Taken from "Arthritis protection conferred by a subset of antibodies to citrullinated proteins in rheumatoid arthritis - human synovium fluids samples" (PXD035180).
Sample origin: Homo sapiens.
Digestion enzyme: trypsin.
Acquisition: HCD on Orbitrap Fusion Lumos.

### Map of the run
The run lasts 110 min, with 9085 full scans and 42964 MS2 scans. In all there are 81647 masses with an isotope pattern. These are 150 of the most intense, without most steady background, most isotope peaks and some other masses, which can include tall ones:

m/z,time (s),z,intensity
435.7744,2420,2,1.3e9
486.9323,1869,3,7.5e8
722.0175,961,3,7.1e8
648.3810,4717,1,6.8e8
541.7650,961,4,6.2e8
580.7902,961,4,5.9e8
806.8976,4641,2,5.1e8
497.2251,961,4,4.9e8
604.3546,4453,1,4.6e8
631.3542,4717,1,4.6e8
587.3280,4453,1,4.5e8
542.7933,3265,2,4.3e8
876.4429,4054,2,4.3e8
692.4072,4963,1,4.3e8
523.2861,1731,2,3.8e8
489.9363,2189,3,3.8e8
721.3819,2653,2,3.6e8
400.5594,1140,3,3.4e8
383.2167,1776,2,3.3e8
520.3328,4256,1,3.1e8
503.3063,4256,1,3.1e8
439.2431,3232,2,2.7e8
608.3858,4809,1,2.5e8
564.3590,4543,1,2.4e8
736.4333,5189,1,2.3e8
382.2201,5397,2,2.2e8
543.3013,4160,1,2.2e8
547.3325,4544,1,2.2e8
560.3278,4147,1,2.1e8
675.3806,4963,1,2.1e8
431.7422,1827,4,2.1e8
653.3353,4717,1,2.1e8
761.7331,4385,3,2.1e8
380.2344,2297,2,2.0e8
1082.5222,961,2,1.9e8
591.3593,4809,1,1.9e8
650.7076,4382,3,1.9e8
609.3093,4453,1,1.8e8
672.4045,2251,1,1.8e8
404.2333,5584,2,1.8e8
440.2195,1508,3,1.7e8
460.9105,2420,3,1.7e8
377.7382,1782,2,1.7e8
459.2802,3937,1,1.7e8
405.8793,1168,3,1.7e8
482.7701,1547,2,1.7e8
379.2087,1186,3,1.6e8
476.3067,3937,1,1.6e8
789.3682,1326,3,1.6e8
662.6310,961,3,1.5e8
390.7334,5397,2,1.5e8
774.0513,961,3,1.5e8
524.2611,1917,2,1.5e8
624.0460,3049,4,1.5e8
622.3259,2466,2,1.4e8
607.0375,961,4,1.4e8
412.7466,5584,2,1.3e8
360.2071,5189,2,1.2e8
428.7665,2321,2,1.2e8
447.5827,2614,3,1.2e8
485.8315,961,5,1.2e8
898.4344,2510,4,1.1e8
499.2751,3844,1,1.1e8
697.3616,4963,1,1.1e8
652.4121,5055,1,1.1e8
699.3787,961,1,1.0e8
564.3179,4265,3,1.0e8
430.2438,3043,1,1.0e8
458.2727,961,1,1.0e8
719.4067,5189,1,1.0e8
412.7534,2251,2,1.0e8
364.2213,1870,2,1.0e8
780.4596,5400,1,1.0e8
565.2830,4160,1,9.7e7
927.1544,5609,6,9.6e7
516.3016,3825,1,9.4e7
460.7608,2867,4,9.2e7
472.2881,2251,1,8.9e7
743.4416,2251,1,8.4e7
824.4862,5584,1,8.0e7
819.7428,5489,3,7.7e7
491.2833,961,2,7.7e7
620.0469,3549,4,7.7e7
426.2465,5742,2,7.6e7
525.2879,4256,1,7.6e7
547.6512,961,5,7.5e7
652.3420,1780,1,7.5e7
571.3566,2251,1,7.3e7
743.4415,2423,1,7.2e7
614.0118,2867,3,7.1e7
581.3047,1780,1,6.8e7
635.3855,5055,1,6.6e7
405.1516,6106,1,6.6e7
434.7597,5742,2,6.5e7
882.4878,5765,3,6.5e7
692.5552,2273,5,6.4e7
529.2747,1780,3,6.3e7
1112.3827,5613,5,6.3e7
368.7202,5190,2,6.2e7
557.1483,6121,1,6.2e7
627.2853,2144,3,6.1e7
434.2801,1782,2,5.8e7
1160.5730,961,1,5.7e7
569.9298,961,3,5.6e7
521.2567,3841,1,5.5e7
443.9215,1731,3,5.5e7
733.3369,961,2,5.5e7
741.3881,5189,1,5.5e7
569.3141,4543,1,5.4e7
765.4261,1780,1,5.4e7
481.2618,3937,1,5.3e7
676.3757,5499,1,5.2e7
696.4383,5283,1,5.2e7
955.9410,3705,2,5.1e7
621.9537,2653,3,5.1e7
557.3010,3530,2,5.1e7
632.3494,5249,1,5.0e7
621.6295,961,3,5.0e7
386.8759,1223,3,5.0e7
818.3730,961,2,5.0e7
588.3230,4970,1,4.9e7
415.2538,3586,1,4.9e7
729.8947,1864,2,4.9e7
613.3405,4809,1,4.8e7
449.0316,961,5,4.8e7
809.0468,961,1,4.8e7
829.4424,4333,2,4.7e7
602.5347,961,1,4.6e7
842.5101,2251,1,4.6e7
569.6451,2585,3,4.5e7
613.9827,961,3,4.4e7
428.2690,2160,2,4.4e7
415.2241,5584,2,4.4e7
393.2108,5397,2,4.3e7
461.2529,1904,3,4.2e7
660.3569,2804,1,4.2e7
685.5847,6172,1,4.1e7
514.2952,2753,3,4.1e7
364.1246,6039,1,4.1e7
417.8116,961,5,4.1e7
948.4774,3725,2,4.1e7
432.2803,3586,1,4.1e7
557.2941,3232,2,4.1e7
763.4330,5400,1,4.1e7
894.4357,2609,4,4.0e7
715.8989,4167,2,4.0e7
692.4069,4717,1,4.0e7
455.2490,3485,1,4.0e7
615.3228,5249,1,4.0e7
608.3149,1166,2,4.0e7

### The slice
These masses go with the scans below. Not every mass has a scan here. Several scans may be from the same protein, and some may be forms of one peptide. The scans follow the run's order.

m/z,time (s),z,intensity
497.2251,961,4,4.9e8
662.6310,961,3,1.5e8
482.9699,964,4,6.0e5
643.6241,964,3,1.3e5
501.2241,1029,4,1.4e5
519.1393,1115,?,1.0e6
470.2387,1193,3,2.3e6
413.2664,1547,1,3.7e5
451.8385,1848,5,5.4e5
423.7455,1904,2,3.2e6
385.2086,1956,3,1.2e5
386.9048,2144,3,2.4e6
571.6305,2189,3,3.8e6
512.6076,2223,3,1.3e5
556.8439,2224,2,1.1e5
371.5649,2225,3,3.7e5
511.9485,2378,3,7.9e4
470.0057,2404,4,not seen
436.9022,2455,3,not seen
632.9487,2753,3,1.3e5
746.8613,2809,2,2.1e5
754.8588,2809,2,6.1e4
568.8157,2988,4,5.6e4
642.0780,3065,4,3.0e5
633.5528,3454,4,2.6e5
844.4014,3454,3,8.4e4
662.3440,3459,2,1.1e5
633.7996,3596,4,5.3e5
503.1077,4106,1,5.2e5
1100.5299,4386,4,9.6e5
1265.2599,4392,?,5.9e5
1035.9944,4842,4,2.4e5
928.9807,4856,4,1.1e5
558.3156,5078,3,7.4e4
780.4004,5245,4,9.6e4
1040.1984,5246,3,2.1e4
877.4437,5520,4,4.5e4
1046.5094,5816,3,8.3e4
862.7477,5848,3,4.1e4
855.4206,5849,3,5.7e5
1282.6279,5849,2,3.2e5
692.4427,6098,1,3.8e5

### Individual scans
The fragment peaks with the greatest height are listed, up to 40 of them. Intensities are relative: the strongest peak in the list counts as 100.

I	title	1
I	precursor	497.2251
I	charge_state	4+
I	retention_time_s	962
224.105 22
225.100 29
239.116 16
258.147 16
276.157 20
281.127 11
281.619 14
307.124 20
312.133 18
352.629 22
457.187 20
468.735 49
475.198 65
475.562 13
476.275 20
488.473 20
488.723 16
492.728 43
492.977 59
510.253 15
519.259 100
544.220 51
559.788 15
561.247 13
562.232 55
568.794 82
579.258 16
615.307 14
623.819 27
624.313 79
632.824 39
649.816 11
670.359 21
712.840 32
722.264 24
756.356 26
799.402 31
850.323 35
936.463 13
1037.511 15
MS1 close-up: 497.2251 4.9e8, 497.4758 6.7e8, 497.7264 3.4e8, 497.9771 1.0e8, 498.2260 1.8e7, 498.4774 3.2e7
Best candidate: HSSYSC[+57.0215]QVTHEGHTVEK (near certain, 99%)
Assigned peaks:
225.100	b2
239.116	internal-TH
258.147	y2-H2O
276.157	y2
281.619	b5^2
312.133	b3
352.629	b6-H2O^2
457.187	b4-H2O
468.735	y8^2
475.198	b4
475.562	y12^3
476.275	y4
492.728	precursor-H2O^4
492.977	precursor-NH3^4
510.253	y9-H2O^2
519.259	y9^2
544.220	b5-H2O
559.788	y10-H2O^2
562.232	b5
568.794	y10^2
623.819	y11-H2O^2
624.313	y11-NH3^2
632.824	y11^2
670.359	y6
712.840	y12^2
722.264	b6
756.356	y13^2
799.402	y7
850.323	b7
936.463	y8
1037.511	y9

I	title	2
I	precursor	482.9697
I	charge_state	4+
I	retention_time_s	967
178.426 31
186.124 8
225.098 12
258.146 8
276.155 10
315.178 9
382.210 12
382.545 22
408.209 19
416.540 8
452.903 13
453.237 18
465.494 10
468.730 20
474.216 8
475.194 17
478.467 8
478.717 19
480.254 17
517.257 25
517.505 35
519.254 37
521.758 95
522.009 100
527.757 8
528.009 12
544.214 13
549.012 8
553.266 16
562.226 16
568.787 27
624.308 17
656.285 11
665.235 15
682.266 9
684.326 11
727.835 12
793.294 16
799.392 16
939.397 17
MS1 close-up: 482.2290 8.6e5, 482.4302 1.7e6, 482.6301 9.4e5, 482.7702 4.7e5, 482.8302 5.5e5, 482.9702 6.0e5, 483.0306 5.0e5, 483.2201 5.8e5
Compared with scan 1, the neutral mass is about 57.02 Da lighter. Shared peaks include scan 1's b2, b4, b5, y2, y7, y8^2, y9^2 and y10^2. Moved by the same mass, divided by the ion's charge: scan 1's b6 to 665.235, b7 to 793.294, y12^2 to 684.326, y13^2 to 727.835.
Best candidate: HSSYSCQVTHEGHTVEK (near certain, 99%)
Assigned peaks:
225.098	b2
258.146	y2-H2O
276.155	y2
468.730	y8^2
475.194	b4
478.467	precursor-H2O^4
478.717	precursor-NH3^4
519.254	y9^2
544.214	b5-H2O
562.226	b5
568.787	y10^2
624.308	y11-NH3^2
665.235	b6
684.326	y12^2
727.835	y13^2
793.294	b7
799.392	y7

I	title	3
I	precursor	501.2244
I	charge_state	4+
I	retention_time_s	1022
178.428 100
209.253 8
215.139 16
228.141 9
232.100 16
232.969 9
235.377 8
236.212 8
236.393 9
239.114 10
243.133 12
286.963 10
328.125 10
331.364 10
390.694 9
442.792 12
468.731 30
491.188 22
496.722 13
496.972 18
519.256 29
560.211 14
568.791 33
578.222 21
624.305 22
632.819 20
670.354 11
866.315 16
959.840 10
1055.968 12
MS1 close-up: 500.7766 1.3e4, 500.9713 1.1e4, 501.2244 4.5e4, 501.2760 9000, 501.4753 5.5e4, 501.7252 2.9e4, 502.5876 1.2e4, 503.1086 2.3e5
Relative to scan 1, this peptide measures about 16.00 Da heavier. The peaks in common include scan 1's y6, y8^2, y9^2, y10^2 and y11^2. Shifted by that mass: that scan's b3 to 328.125, b4 to 491.188, b5 to 578.222, b7 to 866.315.
Best candidate: H[+15.9949]SSYSC[+57.0215]QVTHEGHTVEK (likely, 70%)
Assigned peaks:
239.114	internal-TH
328.125	b3
468.731	y8^2
491.188	b4
496.722	precursor-H2O^4
496.972	precursor-NH3^4
519.256	y9^2
560.211	b5-H2O
568.791	y10^2
578.222	b5
624.305	y11-NH3^2
632.819	y11^2
670.354	y6
866.315	b7

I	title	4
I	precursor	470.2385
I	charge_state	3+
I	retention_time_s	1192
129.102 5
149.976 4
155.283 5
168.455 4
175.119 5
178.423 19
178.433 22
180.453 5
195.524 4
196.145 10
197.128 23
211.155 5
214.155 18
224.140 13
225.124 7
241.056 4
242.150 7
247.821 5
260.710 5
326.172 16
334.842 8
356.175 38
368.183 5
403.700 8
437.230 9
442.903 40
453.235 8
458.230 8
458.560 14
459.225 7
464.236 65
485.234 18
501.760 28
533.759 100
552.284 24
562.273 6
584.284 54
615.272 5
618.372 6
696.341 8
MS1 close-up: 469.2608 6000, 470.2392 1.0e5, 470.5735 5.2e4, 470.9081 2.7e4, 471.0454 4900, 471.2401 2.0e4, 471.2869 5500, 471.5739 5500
Best candidate: QLTPYAQRM[+15.9949]ER (near certain, 99%)
Protein: Apolipoprotein A-IV (APOA4, P06727)
Assigned peaks:
175.119	y1
214.155	a2
224.140	b2-H2O
225.124	b2-NH3
242.150	b2
326.172	b3-NH3
356.175	y8^3
368.183	y5^2
403.700	y6^2
453.235	y7-CH4SO^2
464.236	precursor-H2O^3
485.234	y7^2
501.760	y8-CH4SO^2
533.759	y8^2
552.284	y9-CH4SO^2
584.284	y9^2

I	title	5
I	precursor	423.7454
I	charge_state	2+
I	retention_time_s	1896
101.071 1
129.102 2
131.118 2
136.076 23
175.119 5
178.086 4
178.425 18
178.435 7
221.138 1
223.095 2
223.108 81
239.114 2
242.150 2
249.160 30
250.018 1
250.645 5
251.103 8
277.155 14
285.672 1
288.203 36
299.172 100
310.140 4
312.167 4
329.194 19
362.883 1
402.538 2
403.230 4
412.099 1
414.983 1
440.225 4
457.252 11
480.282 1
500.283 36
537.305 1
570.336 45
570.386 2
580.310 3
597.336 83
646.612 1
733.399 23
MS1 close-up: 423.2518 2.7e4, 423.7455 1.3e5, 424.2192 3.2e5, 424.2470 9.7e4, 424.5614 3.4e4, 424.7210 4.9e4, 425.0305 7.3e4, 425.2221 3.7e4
Best candidate: IYLQPGR (very likely, 95%)
Protein: Inter-alpha-trypsin inhibitor heavy chain H2 (ITIH2, P19823)
Assigned peaks:
101.071	imm(Q)
136.076	imm(Y)
175.119	y1
242.150	internal-LQ
249.160	a2
277.155	b2
285.672	y5^2
312.167	y3-NH3
329.194	y3
440.225	y4-NH3
457.252	y4
500.283	b4-H2O
570.336	y5
597.336	b5-H2O
733.399	y6

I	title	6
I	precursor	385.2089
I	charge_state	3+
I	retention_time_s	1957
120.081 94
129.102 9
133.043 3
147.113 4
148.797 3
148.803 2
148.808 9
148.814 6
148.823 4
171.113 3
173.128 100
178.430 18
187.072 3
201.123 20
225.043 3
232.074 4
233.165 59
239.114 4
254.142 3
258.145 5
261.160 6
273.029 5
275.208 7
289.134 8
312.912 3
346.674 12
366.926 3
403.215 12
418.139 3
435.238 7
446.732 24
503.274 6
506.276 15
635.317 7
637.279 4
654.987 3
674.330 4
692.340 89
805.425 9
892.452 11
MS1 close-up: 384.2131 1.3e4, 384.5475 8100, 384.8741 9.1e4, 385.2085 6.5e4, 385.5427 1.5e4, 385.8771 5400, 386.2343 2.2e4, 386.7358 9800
Best candidate: FISLGEAC[+57.0215]KK with an M+1 precursor (very likely, 90%) / TVTTASMITTK (long shot, 5%)
Another sequence also explains some of the peaks.
Protein: Complement C3 (C3, P01024)
Assigned peaks for the leading candidate:
120.081	imm(F)
129.102	y1-H2O
133.043	imm(C(cam))
147.113	y1
171.113	internal-LG
173.128	internal-IS-CO
187.072	internal-GE
201.123	internal-IS
232.074	internal-AC[+57.0215]
233.165	a2
258.145	internal-SLG
261.160	b2
275.208	y2
289.134	internal-C[+57.0215]K
346.674	y6^2
403.215	y7^2
418.139	internal-GEAC[+57.0215]
435.238	y3
446.732	y8^2
503.274	y9^2
506.276	y4
635.317	y5
674.330	y6-H2O
692.340	y6
805.425	y7
892.452	y8

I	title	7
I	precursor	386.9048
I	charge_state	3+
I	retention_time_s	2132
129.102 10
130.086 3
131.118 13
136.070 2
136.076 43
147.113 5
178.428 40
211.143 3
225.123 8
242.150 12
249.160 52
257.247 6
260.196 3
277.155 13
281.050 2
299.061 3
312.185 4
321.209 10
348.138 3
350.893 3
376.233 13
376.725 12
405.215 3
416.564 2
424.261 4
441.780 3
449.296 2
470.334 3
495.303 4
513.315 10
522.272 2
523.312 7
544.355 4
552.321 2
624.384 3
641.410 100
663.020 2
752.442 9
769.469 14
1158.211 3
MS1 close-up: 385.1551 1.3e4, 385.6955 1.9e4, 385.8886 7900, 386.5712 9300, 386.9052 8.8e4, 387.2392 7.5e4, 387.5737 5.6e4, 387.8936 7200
Relative to scan 5, the neutral mass is about 312.22 Da heavier. Recurring here: scan 5's b2. Moved by the same mass, divided by the ion's charge: scan 5's y3 to 641.410 (y6 here), y4 to 769.469 (y7 here), y5^2 to 441.780 (y8^2 here).
Best candidate: IYLQPGRLAK (near certain, 99%)
Protein: Inter-alpha-trypsin inhibitor heavy chain H2 (ITIH2, P19823)
Assigned peaks:
129.102	y1-H2O
130.086	y1-NH3
136.076	imm(Y)
147.113	y1
242.150	internal-LQ
249.160	a2
277.155	b2
321.209	y6^2
376.725	y7-NH3^2
405.215	internal-YLQ
441.780	y8^2
495.303	internal-PGRLA
523.312	y9^2
544.355	y5
624.384	y6-NH3
641.410	y6
752.442	y7-NH3
769.469	y7

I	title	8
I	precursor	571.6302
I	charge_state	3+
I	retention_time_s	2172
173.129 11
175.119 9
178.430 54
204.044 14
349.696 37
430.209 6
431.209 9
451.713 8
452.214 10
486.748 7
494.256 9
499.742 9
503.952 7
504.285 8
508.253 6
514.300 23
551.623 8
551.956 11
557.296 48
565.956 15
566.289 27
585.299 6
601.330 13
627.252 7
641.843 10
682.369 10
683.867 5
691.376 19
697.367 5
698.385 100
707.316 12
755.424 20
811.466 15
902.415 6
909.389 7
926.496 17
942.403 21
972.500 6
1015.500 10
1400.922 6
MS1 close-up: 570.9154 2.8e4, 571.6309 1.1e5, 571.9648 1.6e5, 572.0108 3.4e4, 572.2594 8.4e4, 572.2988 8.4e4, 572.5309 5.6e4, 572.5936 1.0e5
Best candidate: [+43.0058]-C[+57.0215]KVNNKDLPSPIER (very likely, 90%)
Assigned peaks:
175.119	y1
204.044	b1
349.696	y6^2
431.209	b3
451.713	b7^2
499.742	b8-NH3^2
503.952	y13^3
504.285	y13^3 13C
508.253	b8^2
514.300	y4
565.956	precursor-NH3^3
566.289	precursor-NH3^3 13C
601.330	y5
641.843	y11^2
682.369	y12-H2O^2
691.376	y12^2
698.385	y6
755.424	y13^2
811.466	y7
902.415	b7
926.496	y8
1015.500	b8

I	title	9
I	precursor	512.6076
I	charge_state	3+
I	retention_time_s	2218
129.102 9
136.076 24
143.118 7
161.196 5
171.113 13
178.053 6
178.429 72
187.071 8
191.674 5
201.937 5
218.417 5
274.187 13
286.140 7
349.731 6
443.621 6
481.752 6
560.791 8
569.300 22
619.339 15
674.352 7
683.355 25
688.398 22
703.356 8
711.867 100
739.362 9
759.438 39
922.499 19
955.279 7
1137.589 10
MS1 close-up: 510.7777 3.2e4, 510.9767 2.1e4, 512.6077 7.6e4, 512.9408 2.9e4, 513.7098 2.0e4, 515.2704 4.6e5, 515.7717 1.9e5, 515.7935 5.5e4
Best candidate: LGEVNTYAGDLQKK (very likely, 90%)
Protein: Apolipoprotein A-IV (APOA4, P06727)
Assigned peaks:
129.102	y1-H2O
136.076	imm(Y)
143.118	a2
171.113	b2
187.071	internal-GE
286.140	internal-GEV
560.791	y10-NH3^2
569.300	y10^2
674.352	y12-H2O^2
683.355	y12^2
688.398	y6
703.356	y13-NH3^2
711.867	y13^2
759.438	y7
922.499	y8
1137.589	y10

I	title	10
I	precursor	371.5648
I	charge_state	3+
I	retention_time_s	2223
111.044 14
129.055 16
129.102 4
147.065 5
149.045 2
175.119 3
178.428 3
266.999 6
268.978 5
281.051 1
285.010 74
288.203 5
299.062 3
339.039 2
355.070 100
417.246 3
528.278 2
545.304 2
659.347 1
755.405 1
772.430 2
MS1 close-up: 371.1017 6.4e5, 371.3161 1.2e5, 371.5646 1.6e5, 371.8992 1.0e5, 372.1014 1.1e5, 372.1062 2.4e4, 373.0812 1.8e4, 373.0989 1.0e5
Best candidate: IKVLNQELR (very likely, 90%)
Protein: Apolipoprotein D (APOD, P05090)
Assigned peaks:
175.119	y1
288.203	y2
417.246	y3
528.278	y4-NH3
545.304	y4
659.347	y5
755.405	y6-NH3
772.430	y6

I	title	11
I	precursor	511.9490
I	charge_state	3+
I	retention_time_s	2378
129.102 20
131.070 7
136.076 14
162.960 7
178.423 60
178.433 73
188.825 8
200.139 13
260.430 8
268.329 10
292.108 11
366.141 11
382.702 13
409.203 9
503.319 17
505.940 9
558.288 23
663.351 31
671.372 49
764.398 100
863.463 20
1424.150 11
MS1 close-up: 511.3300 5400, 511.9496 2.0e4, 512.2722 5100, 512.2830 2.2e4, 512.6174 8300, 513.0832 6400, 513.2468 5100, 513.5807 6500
Best candidate: AKTGAELVTC[+57.0215]GSVLK (very likely, 90%)
Protein: Stromal cell-derived factor 2-like protein 1 (SDF2L1, Q9HCN8)
Assigned peaks:
129.102	y1-H2O
200.139	b2
382.702	y7^2
503.319	y5
505.940	precursor-H2O^3
558.288	b6
663.351	y6
671.372	b7
764.398	y7
863.463	y8

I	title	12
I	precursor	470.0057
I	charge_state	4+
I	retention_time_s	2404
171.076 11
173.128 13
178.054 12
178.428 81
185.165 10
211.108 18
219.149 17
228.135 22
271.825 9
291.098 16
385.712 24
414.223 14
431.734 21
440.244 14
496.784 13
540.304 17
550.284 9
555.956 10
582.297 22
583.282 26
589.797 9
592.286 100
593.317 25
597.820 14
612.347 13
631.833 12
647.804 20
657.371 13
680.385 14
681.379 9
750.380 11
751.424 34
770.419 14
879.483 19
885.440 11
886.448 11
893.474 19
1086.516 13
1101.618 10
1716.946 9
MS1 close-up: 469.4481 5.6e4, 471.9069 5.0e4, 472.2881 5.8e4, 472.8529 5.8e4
Best candidate: VLRENADSLQASLRPHA (near certain, 99%)
Protein: Apolipoprotein A-IV (APOA4, P06727)
Assigned peaks:
185.165	a2
431.734	y8-NH3^2
440.244	y8^2
496.784	y9^2
540.304	y10^2
593.317	y16^3
597.820	y11^2
612.347	b5
680.385	y6
751.424	y7
879.483	y8
885.440	b8
886.448	b8 13C

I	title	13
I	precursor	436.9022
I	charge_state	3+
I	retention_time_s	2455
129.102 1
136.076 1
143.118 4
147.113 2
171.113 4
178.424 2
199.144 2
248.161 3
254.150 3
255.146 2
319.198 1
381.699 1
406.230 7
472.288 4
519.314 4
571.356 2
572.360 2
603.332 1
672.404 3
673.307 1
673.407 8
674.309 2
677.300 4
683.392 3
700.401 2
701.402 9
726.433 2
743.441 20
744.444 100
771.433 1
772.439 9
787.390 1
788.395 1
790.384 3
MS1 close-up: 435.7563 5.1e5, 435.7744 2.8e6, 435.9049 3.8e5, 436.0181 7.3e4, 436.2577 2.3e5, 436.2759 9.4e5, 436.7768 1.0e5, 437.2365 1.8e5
Best candidate: TW[+3.9949]RNDLISATK (long shot, 35%)
Protein: Inter-alpha-trypsin inhibitor heavy chain H2 (ITIH2, P19823), if the peptide is right
Assigned peaks:
129.102	y1-H2O
147.113	y1
248.161	y2
319.198	y3
406.230	y4
519.314	y5
677.300	b5
790.384	b6

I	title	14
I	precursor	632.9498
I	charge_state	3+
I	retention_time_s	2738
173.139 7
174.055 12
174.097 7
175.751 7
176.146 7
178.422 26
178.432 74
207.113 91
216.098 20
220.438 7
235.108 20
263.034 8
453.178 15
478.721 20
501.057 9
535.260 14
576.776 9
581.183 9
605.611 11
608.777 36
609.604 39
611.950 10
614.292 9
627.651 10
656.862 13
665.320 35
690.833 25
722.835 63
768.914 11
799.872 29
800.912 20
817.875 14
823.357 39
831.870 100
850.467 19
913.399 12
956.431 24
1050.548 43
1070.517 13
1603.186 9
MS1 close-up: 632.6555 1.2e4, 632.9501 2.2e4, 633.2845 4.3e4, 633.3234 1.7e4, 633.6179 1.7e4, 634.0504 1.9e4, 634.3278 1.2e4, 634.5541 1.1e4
Best candidate: AYW[+31.9898]DIM[+15.9949]ISNHQNSNR (very likely, 90%)
Protein: Serum amyloid A-4 protein (SAA4, P35542)
Assigned peaks:
207.113	a2
235.108	b2
453.178	b3
478.721	y8^2
535.260	y9^2
576.776	y10-CH4SO^2
608.777	y10^2
665.320	y11^2
690.833	y12-CH4SO^2
722.835	y12^2
799.872	y13-CH4SO^2
823.357	y13-NH3^2
831.870	y13^2
913.399	y14^2
956.431	y8

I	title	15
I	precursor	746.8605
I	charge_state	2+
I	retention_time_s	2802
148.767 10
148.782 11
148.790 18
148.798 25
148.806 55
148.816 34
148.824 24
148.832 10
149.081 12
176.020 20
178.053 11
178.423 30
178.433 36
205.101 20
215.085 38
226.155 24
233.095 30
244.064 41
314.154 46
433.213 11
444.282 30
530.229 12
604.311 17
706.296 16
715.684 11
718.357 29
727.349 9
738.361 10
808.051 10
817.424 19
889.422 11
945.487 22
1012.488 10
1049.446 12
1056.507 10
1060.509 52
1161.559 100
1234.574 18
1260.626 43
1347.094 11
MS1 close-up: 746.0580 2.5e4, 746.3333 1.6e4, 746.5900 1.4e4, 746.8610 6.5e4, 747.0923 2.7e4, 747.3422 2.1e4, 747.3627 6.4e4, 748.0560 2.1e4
Best candidate: MTVTDQVNC[+57.0215]PKLS (near certain, 99%)
Protein: Apolipoprotein D (APOD, P05090)
Assigned peaks:
205.101	a2
215.085	b2-H2O
226.155	internal-PK
233.095	b2
314.154	b3-H2O
433.213	b4
444.282	y4
530.229	b5-H2O
604.311	y5
718.357	y6
817.424	y7
945.487	y8
1049.446	b9
1060.509	y9
1161.559	y10
1260.626	y11

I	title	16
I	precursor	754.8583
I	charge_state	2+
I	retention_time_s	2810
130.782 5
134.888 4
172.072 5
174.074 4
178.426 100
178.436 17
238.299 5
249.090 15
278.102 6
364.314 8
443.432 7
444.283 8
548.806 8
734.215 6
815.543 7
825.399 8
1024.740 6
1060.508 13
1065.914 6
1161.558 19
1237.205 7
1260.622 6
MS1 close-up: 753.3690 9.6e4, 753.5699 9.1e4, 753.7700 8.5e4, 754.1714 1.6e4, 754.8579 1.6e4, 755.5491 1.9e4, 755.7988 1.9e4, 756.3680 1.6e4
Relative to scan 15, this peptide measures about 16.00 Da heavier. Shared peaks include scan 15's y4, y9, y10 and y11. Moved by the same mass: scan 15's b2 to 249.090.
Best candidate: M[+15.9949]TVTDQVNC[+57.0215]PKLS (very likely, 90%)
Protein: Apolipoprotein D (APOD, P05090)
Assigned peaks:
249.090	b2
444.283	y4
1060.508	y9
1161.558	y10
1260.622	y11

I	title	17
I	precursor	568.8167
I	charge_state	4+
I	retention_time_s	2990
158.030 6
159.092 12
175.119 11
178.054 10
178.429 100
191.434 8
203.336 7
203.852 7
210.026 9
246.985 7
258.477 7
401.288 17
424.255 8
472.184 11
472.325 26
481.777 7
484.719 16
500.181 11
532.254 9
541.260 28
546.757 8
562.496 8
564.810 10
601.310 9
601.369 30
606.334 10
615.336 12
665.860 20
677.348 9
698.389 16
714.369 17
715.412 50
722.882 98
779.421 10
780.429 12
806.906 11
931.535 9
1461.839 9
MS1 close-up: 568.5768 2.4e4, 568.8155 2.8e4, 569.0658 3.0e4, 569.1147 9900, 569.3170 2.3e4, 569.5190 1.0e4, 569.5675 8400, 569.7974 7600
Best candidate: RYIEKIQPSGGTNINEALLR (very likely, 90%)
Protein: Inter-alpha-trypsin inhibitor heavy chain H2 (ITIH2, P19823)
Assigned peaks:
175.119	y1
401.288	y3
472.325	y4
601.369	y5
606.334	b11-H2O^2
615.336	b11^2
665.860	b12^2
698.389	y6-NH3
714.369	b13-NH3^2
715.412	y6
722.882	b13^2
779.421	b14^2
931.535	b7

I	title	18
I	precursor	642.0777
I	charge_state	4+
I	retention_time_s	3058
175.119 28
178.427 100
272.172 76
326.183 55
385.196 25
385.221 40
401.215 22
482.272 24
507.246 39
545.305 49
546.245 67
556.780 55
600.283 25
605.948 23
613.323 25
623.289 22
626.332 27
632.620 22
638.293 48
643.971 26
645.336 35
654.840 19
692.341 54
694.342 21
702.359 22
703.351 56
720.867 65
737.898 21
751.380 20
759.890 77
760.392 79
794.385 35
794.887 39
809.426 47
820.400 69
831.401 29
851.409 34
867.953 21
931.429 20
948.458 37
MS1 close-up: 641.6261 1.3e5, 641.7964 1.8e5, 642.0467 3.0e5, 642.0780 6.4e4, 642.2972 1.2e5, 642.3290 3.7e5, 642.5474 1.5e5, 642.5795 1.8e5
Best candidate: RVEPYGENFNKALVQQM[+15.9949]EQLR (near certain, 99%)
Protein: Apolipoprotein A-IV (APOA4, P06727)
Assigned peaks:
175.119	y1
385.221	b3
482.272	b4
545.305	y4
645.336	b5
692.341	y5
694.342	b12-H2O^2
702.359	b6
703.351	b12^2
751.380	b13-NH3^2
759.890	b13^2
760.392	b13^2 13C
809.426	b14^2
820.400	y6
831.401	b7
867.953	y14^2
931.429	y7-NH3
948.458	y7

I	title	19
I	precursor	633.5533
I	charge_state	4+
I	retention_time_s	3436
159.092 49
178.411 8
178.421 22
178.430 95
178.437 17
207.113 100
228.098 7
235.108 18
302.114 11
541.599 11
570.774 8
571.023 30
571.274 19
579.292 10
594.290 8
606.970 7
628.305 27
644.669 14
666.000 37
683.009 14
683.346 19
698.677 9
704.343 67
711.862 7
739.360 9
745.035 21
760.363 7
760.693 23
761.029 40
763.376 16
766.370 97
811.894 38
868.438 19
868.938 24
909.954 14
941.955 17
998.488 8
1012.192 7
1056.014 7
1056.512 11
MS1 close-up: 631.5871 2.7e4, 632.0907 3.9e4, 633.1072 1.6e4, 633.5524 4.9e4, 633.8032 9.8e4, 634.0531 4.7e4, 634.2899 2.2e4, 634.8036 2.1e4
Best candidate: AYWDIM[+15.9949]ISNHQNSNRYLYAR (very likely, 90%)
Protein: Serum amyloid A-4 protein (SAA4, P35542)
Assigned peaks:
159.092	imm(W)
207.113	a2
235.108	b2
302.114	internal-WD
541.599	y13^3
579.292	y14^3
628.305	y15^3
666.000	y16^3
704.343	y17^3
766.370	y18^3
811.894	y13^2
868.438	y14^2
868.938	y14^2 13C
909.954	y15-CH4SO^2
941.955	y15^2
998.488	y16^2
1056.014	y17^2
1056.512	y17^2 13C

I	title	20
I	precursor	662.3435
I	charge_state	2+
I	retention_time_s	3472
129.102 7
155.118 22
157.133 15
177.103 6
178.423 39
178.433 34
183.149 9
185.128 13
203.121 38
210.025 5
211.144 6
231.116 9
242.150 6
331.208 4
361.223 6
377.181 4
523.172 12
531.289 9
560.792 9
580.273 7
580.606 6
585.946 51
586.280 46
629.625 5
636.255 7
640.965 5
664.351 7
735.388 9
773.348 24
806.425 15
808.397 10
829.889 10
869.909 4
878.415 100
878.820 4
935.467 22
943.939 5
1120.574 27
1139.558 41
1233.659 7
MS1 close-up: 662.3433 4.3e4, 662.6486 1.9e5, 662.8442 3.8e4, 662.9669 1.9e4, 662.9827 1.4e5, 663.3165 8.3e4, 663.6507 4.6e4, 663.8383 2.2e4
Best candidate: ALGFEAAESSLTK (very likely, 95%)
Protein: BPI fold-containing family B member 1 (BPIFB1, Q8TDL5)
Assigned peaks:
129.102	y1-H2O
157.133	a2
185.128	b2
242.150	b3
664.351	y6
735.388	y7
806.425	y8
935.467	y9
1139.558	y11

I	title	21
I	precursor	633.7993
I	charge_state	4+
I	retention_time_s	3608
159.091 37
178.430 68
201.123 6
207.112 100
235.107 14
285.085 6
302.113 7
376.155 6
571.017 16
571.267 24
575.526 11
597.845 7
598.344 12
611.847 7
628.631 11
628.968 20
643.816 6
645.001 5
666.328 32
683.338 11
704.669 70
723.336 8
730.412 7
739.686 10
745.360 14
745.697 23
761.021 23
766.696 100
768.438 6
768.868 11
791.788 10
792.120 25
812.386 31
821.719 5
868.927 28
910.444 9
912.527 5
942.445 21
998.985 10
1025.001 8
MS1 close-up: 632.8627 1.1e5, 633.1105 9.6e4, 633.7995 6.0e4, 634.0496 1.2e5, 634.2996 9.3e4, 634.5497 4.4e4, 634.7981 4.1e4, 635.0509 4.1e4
Best candidate: AYWDIM[+15.9949]ISN[+0.9840]HQNSNRYLYAR (long shot, 35%) / AYWDIM[+15.9949]ISNHQNSN[+0.9840]RYLYAR (long shot, 25%) / AYWDIM[+15.9949]ISNHQN[+0.9840]SNRYLYAR (long shot, 20%) / AYWDIM[+15.9949]ISNHQ[+0.9840]NSNRYLYAR (long shot, 10%)
The fragments leave the site open.
Protein: Serum amyloid A-4 protein (SAA4, P35542)
Assigned peaks for the leading candidate:
159.091	imm(W)
201.123	internal-IS
207.112	a2
235.107	b2
302.113	internal-WD
376.155	internal-DIM[+15.9949]
628.631	y15^3
628.968	y15^3 13C
666.328	y16^3
704.669	y17^3
766.696	y18^3
768.868	y12^2
812.386	y13^2
868.927	y14^2
910.444	y15-CH4SO^2
942.445	y15^2
998.985	y16^2

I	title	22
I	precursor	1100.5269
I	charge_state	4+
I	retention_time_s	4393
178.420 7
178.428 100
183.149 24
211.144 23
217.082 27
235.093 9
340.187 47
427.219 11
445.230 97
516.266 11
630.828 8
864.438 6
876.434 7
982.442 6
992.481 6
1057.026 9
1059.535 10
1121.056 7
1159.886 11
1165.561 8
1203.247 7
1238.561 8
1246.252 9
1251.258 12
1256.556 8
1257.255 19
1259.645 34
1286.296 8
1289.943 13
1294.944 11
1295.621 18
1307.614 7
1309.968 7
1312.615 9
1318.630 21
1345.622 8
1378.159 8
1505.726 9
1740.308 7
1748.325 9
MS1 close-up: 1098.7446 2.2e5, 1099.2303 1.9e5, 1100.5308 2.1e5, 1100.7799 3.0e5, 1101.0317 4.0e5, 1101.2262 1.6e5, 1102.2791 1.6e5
Best candidate: EKESQDKTLSLPELEQQQEQQQEQQQEQVQM[+15.9949]LAPLES with an M+1 precursor (long shot, 15%) / EKESQDKTLSLPELEQ[+0.9840]QQEQQQEQQQEQVQM[+15.9949]LAPLES (long shot, 10%) / EKESQDKTLSLPELEQQQ[+0.9840]EQQQEQQQEQVQM[+15.9949]LAPLES (long shot, 10%) / EKESQDKTLSLPELEQQQEQ[+0.9840]QQEQQQEQVQM[+15.9949]LAPLES (long shot, 10%)
Protein: Apolipoprotein A-IV (APOA4, P06727), if the peptide is right
Assigned peaks for the leading candidate:
183.149	internal-LP-CO
211.144	internal-LP
217.082	y2-H2O
235.093	y2
340.187	internal-LPE
427.219	y4-H2O
445.230	y4
516.266	y5
864.438	b15^2
1059.535	b9
1121.056	b19^2
1165.561	b29^3
1257.255	b31^3
1259.645	b11
1294.944	b32^3
1318.630	b33^3
1505.726	b25^2

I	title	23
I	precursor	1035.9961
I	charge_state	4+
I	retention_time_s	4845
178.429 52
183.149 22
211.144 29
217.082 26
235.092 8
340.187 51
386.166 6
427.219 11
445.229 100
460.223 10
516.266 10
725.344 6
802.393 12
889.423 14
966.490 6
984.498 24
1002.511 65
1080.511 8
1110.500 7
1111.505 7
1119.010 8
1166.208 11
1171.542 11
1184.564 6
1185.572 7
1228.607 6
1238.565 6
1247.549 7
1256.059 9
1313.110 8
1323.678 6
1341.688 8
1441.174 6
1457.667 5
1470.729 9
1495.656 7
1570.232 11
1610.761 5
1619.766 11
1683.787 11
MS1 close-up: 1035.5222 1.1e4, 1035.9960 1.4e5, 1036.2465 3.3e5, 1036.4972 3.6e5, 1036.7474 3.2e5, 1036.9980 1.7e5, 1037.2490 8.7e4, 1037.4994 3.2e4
Best candidate: ESQDKTLSLPELEQQQEQQQEQQQEQVQM[+15.9949]LAPLES (very likely, 90%)
Protein: Apolipoprotein A-IV (APOA4, P06727)
Assigned peaks:
183.149	internal-LP-CO
211.144	internal-LP
217.082	b2
235.092	y2
340.187	internal-LPE
386.166	internal-EQQ
427.219	y4-H2O
445.229	y4
460.223	internal-QM[+15.9949]LA
516.266	y5
725.344	internal-PELEQQ
802.393	b7
889.423	b8
984.498	b9-H2O
1002.511	b9
1184.564	b20^2
1228.607	b11
1313.110	b22^2
1323.678	b12-H2O
1341.688	b12
1441.174	b24^2
1470.729	b13

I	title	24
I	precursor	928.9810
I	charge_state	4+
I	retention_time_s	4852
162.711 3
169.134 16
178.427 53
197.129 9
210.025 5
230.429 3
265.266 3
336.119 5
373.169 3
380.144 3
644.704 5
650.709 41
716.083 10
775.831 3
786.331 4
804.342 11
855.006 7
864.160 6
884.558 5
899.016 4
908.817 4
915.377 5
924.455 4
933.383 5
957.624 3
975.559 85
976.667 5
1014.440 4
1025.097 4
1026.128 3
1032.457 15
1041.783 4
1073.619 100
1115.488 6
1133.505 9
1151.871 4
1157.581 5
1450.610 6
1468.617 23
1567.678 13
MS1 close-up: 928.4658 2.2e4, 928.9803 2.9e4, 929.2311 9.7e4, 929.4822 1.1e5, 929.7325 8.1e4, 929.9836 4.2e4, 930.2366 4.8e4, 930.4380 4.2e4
Best candidate: EEGPYEVEVTYDGVPVPGSPFPLEAVAPTKPSKVK (very likely, 90%)
Protein: Filamin-A (FLNA, P21333)
Assigned peaks:
169.134	internal-VP-CO
197.129	internal-VP
336.119	internal-YDG
380.144	internal-TYD
650.709	y19^3
716.083	y21^3
786.331	b7-H2O
804.342	b7
855.006	y16^2
884.558	y8
915.377	b8-H2O
933.383	b8
975.559	y19^2
1014.440	b9-H2O
1025.097	y20^2
1032.457	b9
1073.619	y21^2
1115.488	b10-H2O
1133.505	b10
1450.610	b13-H2O
1468.617	b13
1567.678	b14

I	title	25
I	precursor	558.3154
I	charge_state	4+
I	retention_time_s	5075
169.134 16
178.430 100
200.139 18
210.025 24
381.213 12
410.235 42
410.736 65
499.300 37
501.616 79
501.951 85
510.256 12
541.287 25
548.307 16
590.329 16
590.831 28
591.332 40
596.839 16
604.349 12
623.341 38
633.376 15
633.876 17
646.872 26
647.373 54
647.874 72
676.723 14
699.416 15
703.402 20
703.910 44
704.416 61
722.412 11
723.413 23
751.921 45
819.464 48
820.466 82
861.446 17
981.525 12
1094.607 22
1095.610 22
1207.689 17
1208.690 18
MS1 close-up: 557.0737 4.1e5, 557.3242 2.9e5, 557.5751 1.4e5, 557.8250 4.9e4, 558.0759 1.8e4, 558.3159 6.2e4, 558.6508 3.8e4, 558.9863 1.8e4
Best candidate: no confident match

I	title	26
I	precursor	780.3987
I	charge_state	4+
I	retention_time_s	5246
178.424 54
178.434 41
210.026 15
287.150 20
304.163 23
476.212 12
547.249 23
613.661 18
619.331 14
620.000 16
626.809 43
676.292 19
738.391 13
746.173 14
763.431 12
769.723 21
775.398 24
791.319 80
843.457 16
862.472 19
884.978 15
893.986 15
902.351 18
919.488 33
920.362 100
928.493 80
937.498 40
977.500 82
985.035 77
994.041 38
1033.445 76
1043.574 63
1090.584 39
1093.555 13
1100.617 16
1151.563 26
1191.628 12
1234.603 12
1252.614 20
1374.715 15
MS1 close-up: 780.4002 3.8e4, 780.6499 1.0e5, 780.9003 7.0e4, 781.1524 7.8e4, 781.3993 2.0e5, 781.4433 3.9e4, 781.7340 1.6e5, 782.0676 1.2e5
Best candidate: SILQMSLDHHIVTPLTSLVIEN[+0.9840]EAGDER (very likely, 90%)
Protein: Inter-alpha-trypsin inhibitor heavy chain H2 (ITIH2, P19823)
Assigned peaks:
304.163	y2
476.212	y4
547.249	y5
676.292	y6
738.391	b13^2
791.319	y7
843.457	b15^2
884.978	b16-H2O^2
893.986	b16^2
902.351	y8-H2O
920.362	y8
928.493	b17-H2O^2
937.498	b17^2
985.035	b18-H2O^2
994.041	b18^2
1033.445	y9
1043.574	b19^2
1374.715	b12

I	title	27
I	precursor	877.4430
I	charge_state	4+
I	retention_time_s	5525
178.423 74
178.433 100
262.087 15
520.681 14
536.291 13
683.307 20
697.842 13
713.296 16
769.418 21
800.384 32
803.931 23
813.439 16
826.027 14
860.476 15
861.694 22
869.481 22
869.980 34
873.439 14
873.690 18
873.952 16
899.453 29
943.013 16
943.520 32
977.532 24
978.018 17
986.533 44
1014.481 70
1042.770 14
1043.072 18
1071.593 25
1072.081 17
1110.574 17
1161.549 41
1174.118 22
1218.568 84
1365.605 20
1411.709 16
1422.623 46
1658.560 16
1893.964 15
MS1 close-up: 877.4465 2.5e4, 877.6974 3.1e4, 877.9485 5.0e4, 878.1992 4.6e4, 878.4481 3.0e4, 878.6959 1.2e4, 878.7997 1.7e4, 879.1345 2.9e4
Best candidate: IQKNVKENIQDNISLFSLGM[+15.9949]GFDVDYDFLK (very likely, 90%)
Protein: Inter-alpha-trypsin inhibitor heavy chain H2 (ITIH2, P19823)
Assigned peaks:
262.087	internal-GM[+15.9949]G
683.307	y11^2
769.418	b13^2
800.384	y6
803.931	b14-H2O^2
860.476	b15-H2O^2
869.481	b15^2
869.980	b15^2 13C
899.453	y7
943.013	b16^2
943.520	b16^2 13C
977.532	b17-H2O^2
978.018	b17-NH3^2
986.533	b17^2
1014.481	y8
1043.072	b18^2
1071.593	b19^2
1161.549	y9
1218.568	y10
1365.605	y11
1411.709	b25^2
1422.623	y12

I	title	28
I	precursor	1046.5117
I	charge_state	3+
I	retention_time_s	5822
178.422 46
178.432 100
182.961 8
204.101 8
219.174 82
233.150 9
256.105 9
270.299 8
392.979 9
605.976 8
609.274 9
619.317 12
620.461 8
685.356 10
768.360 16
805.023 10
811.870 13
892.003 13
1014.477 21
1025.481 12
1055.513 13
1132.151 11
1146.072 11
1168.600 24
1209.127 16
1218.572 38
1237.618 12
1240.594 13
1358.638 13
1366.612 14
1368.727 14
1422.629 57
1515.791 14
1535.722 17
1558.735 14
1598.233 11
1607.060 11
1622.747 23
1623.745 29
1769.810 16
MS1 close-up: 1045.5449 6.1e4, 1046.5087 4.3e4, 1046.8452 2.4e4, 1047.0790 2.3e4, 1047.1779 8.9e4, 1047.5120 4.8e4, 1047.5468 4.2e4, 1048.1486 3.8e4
Against scan 27, the neutral mass is about 369.23 Da lighter. The peaks in common include scan 27's y8, y10 and y12.
Best candidate: NVKENIQDNISLFSLGM[+15.9949]GFDVDYDFLK (very likely, 90%)
Protein: Inter-alpha-trypsin inhibitor heavy chain H2 (ITIH2, P19823)
Assigned peaks:
619.317	b11-H2O^2
685.356	y5
768.360	y13^2
811.870	y14^2
1014.477	y8
1055.513	b9
1168.600	b10
1218.572	y10
1237.618	b11-H2O
1358.638	y12-CH4SO
1368.727	b12
1422.629	y12
1515.791	b13
1535.722	y13
1622.747	y14
1623.745	y14 13C
1769.810	y15

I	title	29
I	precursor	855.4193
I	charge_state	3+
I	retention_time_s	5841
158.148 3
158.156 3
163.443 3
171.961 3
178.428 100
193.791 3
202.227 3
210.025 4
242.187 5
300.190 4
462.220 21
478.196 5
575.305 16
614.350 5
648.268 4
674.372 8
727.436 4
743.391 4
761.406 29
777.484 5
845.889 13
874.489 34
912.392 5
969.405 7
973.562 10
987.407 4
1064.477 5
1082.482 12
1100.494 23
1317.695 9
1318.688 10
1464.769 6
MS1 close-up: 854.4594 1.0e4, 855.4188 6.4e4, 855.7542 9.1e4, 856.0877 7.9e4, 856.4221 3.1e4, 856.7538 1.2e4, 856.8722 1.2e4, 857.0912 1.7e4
Best candidate: STAAM[+15.9949]STYTGIFTDQVLSVLKGEE (very likely, 90%)
Protein: Apolipoprotein C-II (APOC2, P02655)
Assigned peaks:
242.187	internal-LK
300.190	internal-VLS
462.220	y4
478.196	b5
575.305	y5
648.268	b7-H2O
674.372	y6
743.391	y7-H2O
761.406	y7
874.489	y8
969.405	b10-H2O
973.562	y9
987.407	b10
1082.482	b11-H2O
1100.494	b11
1317.695	y12
1318.688	y12 13C
1464.769	y13

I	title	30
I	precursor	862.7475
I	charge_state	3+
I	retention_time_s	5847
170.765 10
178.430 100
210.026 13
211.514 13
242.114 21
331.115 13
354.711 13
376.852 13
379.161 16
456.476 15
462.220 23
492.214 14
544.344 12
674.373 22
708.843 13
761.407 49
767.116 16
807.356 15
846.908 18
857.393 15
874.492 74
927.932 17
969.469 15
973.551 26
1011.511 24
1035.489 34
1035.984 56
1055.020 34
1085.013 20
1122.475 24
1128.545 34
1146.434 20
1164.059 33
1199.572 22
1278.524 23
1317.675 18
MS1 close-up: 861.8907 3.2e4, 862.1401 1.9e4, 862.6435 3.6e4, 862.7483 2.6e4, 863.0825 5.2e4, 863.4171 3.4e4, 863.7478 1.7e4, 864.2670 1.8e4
Best candidate: unassigned

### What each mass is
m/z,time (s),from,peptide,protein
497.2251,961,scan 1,HSSYSC[+57.0215]QVTHEGHTVEK,-
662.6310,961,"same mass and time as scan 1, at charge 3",HSSYSC[+57.0215]QVTHEGHTVEK,-
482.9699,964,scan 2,HSSYSCQVTHEGHTVEK,-
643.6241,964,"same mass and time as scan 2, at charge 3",HSSYSCQVTHEGHTVEK,-
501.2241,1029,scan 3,H[+15.9949]SSYSC[+57.0215]QVTHEGHTVEK (uncertain),-
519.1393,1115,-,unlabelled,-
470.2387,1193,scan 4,QLTPYAQRM[+15.9949]ER,APOA4
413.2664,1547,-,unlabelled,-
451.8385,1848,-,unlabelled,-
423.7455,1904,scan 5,IYLQPGR,ITIH2
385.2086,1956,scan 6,FISLGEAC[+57.0215]KK with an M+1 precursor,C3
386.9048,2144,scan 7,IYLQPGRLAK,ITIH2
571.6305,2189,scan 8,[+43.0058]-C[+57.0215]KVNNKDLPSPIER,-
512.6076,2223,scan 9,LGEVNTYAGDLQKK,APOA4
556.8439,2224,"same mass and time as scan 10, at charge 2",IKVLNQELR,APOD
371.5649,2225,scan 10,IKVLNQELR,APOD
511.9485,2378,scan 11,AKTGAELVTC[+57.0215]GSVLK,SDF2L1
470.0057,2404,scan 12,VLRENADSLQASLRPHA,APOA4
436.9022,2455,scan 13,TW[+3.9949]RNDLISATK (only a guess),"ITIH2, if the peptide is right"
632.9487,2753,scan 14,AYW[+31.9898]DIM[+15.9949]ISNHQNSNR,SAA4
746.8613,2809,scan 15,MTVTDQVNC[+57.0215]PKLS,APOD
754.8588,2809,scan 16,M[+15.9949]TVTDQVNC[+57.0215]PKLS,APOD
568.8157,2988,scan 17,RYIEKIQPSGGTNINEALLR,ITIH2
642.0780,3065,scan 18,RVEPYGENFNKALVQQM[+15.9949]EQLR,APOA4
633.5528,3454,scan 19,AYWDIM[+15.9949]ISNHQNSNRYLYAR,SAA4
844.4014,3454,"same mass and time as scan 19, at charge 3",AYWDIM[+15.9949]ISNHQNSNRYLYAR,SAA4
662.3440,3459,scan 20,ALGFEAAESSLTK,BPIFB1
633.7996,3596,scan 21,AYWDIM[+15.9949]ISN[+0.9840]HQNSNRYLYAR (site uncertain),SAA4
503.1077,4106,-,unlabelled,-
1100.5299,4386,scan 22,EKESQDKTLSLPELEQQQEQQQEQQQEQVQM[+15.9949]LAPLES with an M+1 precursor (only a guess),"APOA4, if the peptide is right"
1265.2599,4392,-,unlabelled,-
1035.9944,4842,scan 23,ESQDKTLSLPELEQQQEQQQEQQQEQVQM[+15.9949]LAPLES,APOA4
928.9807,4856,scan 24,EEGPYEVEVTYDGVPVPGSPFPLEAVAPTKPSKVK,FLNA
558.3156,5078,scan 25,unlabelled,-
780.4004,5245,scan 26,SILQMSLDHHIVTPLTSLVIEN[+0.9840]EAGDER,ITIH2
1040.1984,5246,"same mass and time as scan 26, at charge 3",SILQMSLDHHIVTPLTSLVIEN[+0.9840]EAGDER,ITIH2
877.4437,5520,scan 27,IQKNVKENIQDNISLFSLGM[+15.9949]GFDVDYDFLK,ITIH2
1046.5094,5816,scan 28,NVKENIQDNISLFSLGM[+15.9949]GFDVDYDFLK,ITIH2
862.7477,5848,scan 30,unlabelled,-
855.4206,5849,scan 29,STAAM[+15.9949]STYTGIFTDQVLSVLKGEE,APOC2
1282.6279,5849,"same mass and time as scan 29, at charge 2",STAAM[+15.9949]STYTGIFTDQVLSVLKGEE,APOC2
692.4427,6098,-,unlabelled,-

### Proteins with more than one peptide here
- Scans 4, 9, 12, 18 and 23: 5 peptides of Apolipoprotein A-IV (APOA4, P06727). These scans cover residues 66-79, 156-183, 306-326 and 362-396 of its 396 residues. Scan 22 may belong here too.
- Scans 5, 7, 17, 26, 27 and 28: 6 peptides of Inter-alpha-trypsin inhibitor heavy chain H2 (ITIH2, P19823). These scans cover residues 198-207, 375-394, 434-463 and 611-638 of its 946 residues. Scan 13 may belong here too.
- Scans 10, 15 and 16: 2 peptides of Apolipoprotein D (APOD, P05090). These scans cover residues 74-82 and 177-189 of its 189 residues.
- Scans 14, 19 and 21: 2 peptides of Serum amyloid A-4 protein (SAA4, P35542). These scans cover residues 38-57 of its 130 residues.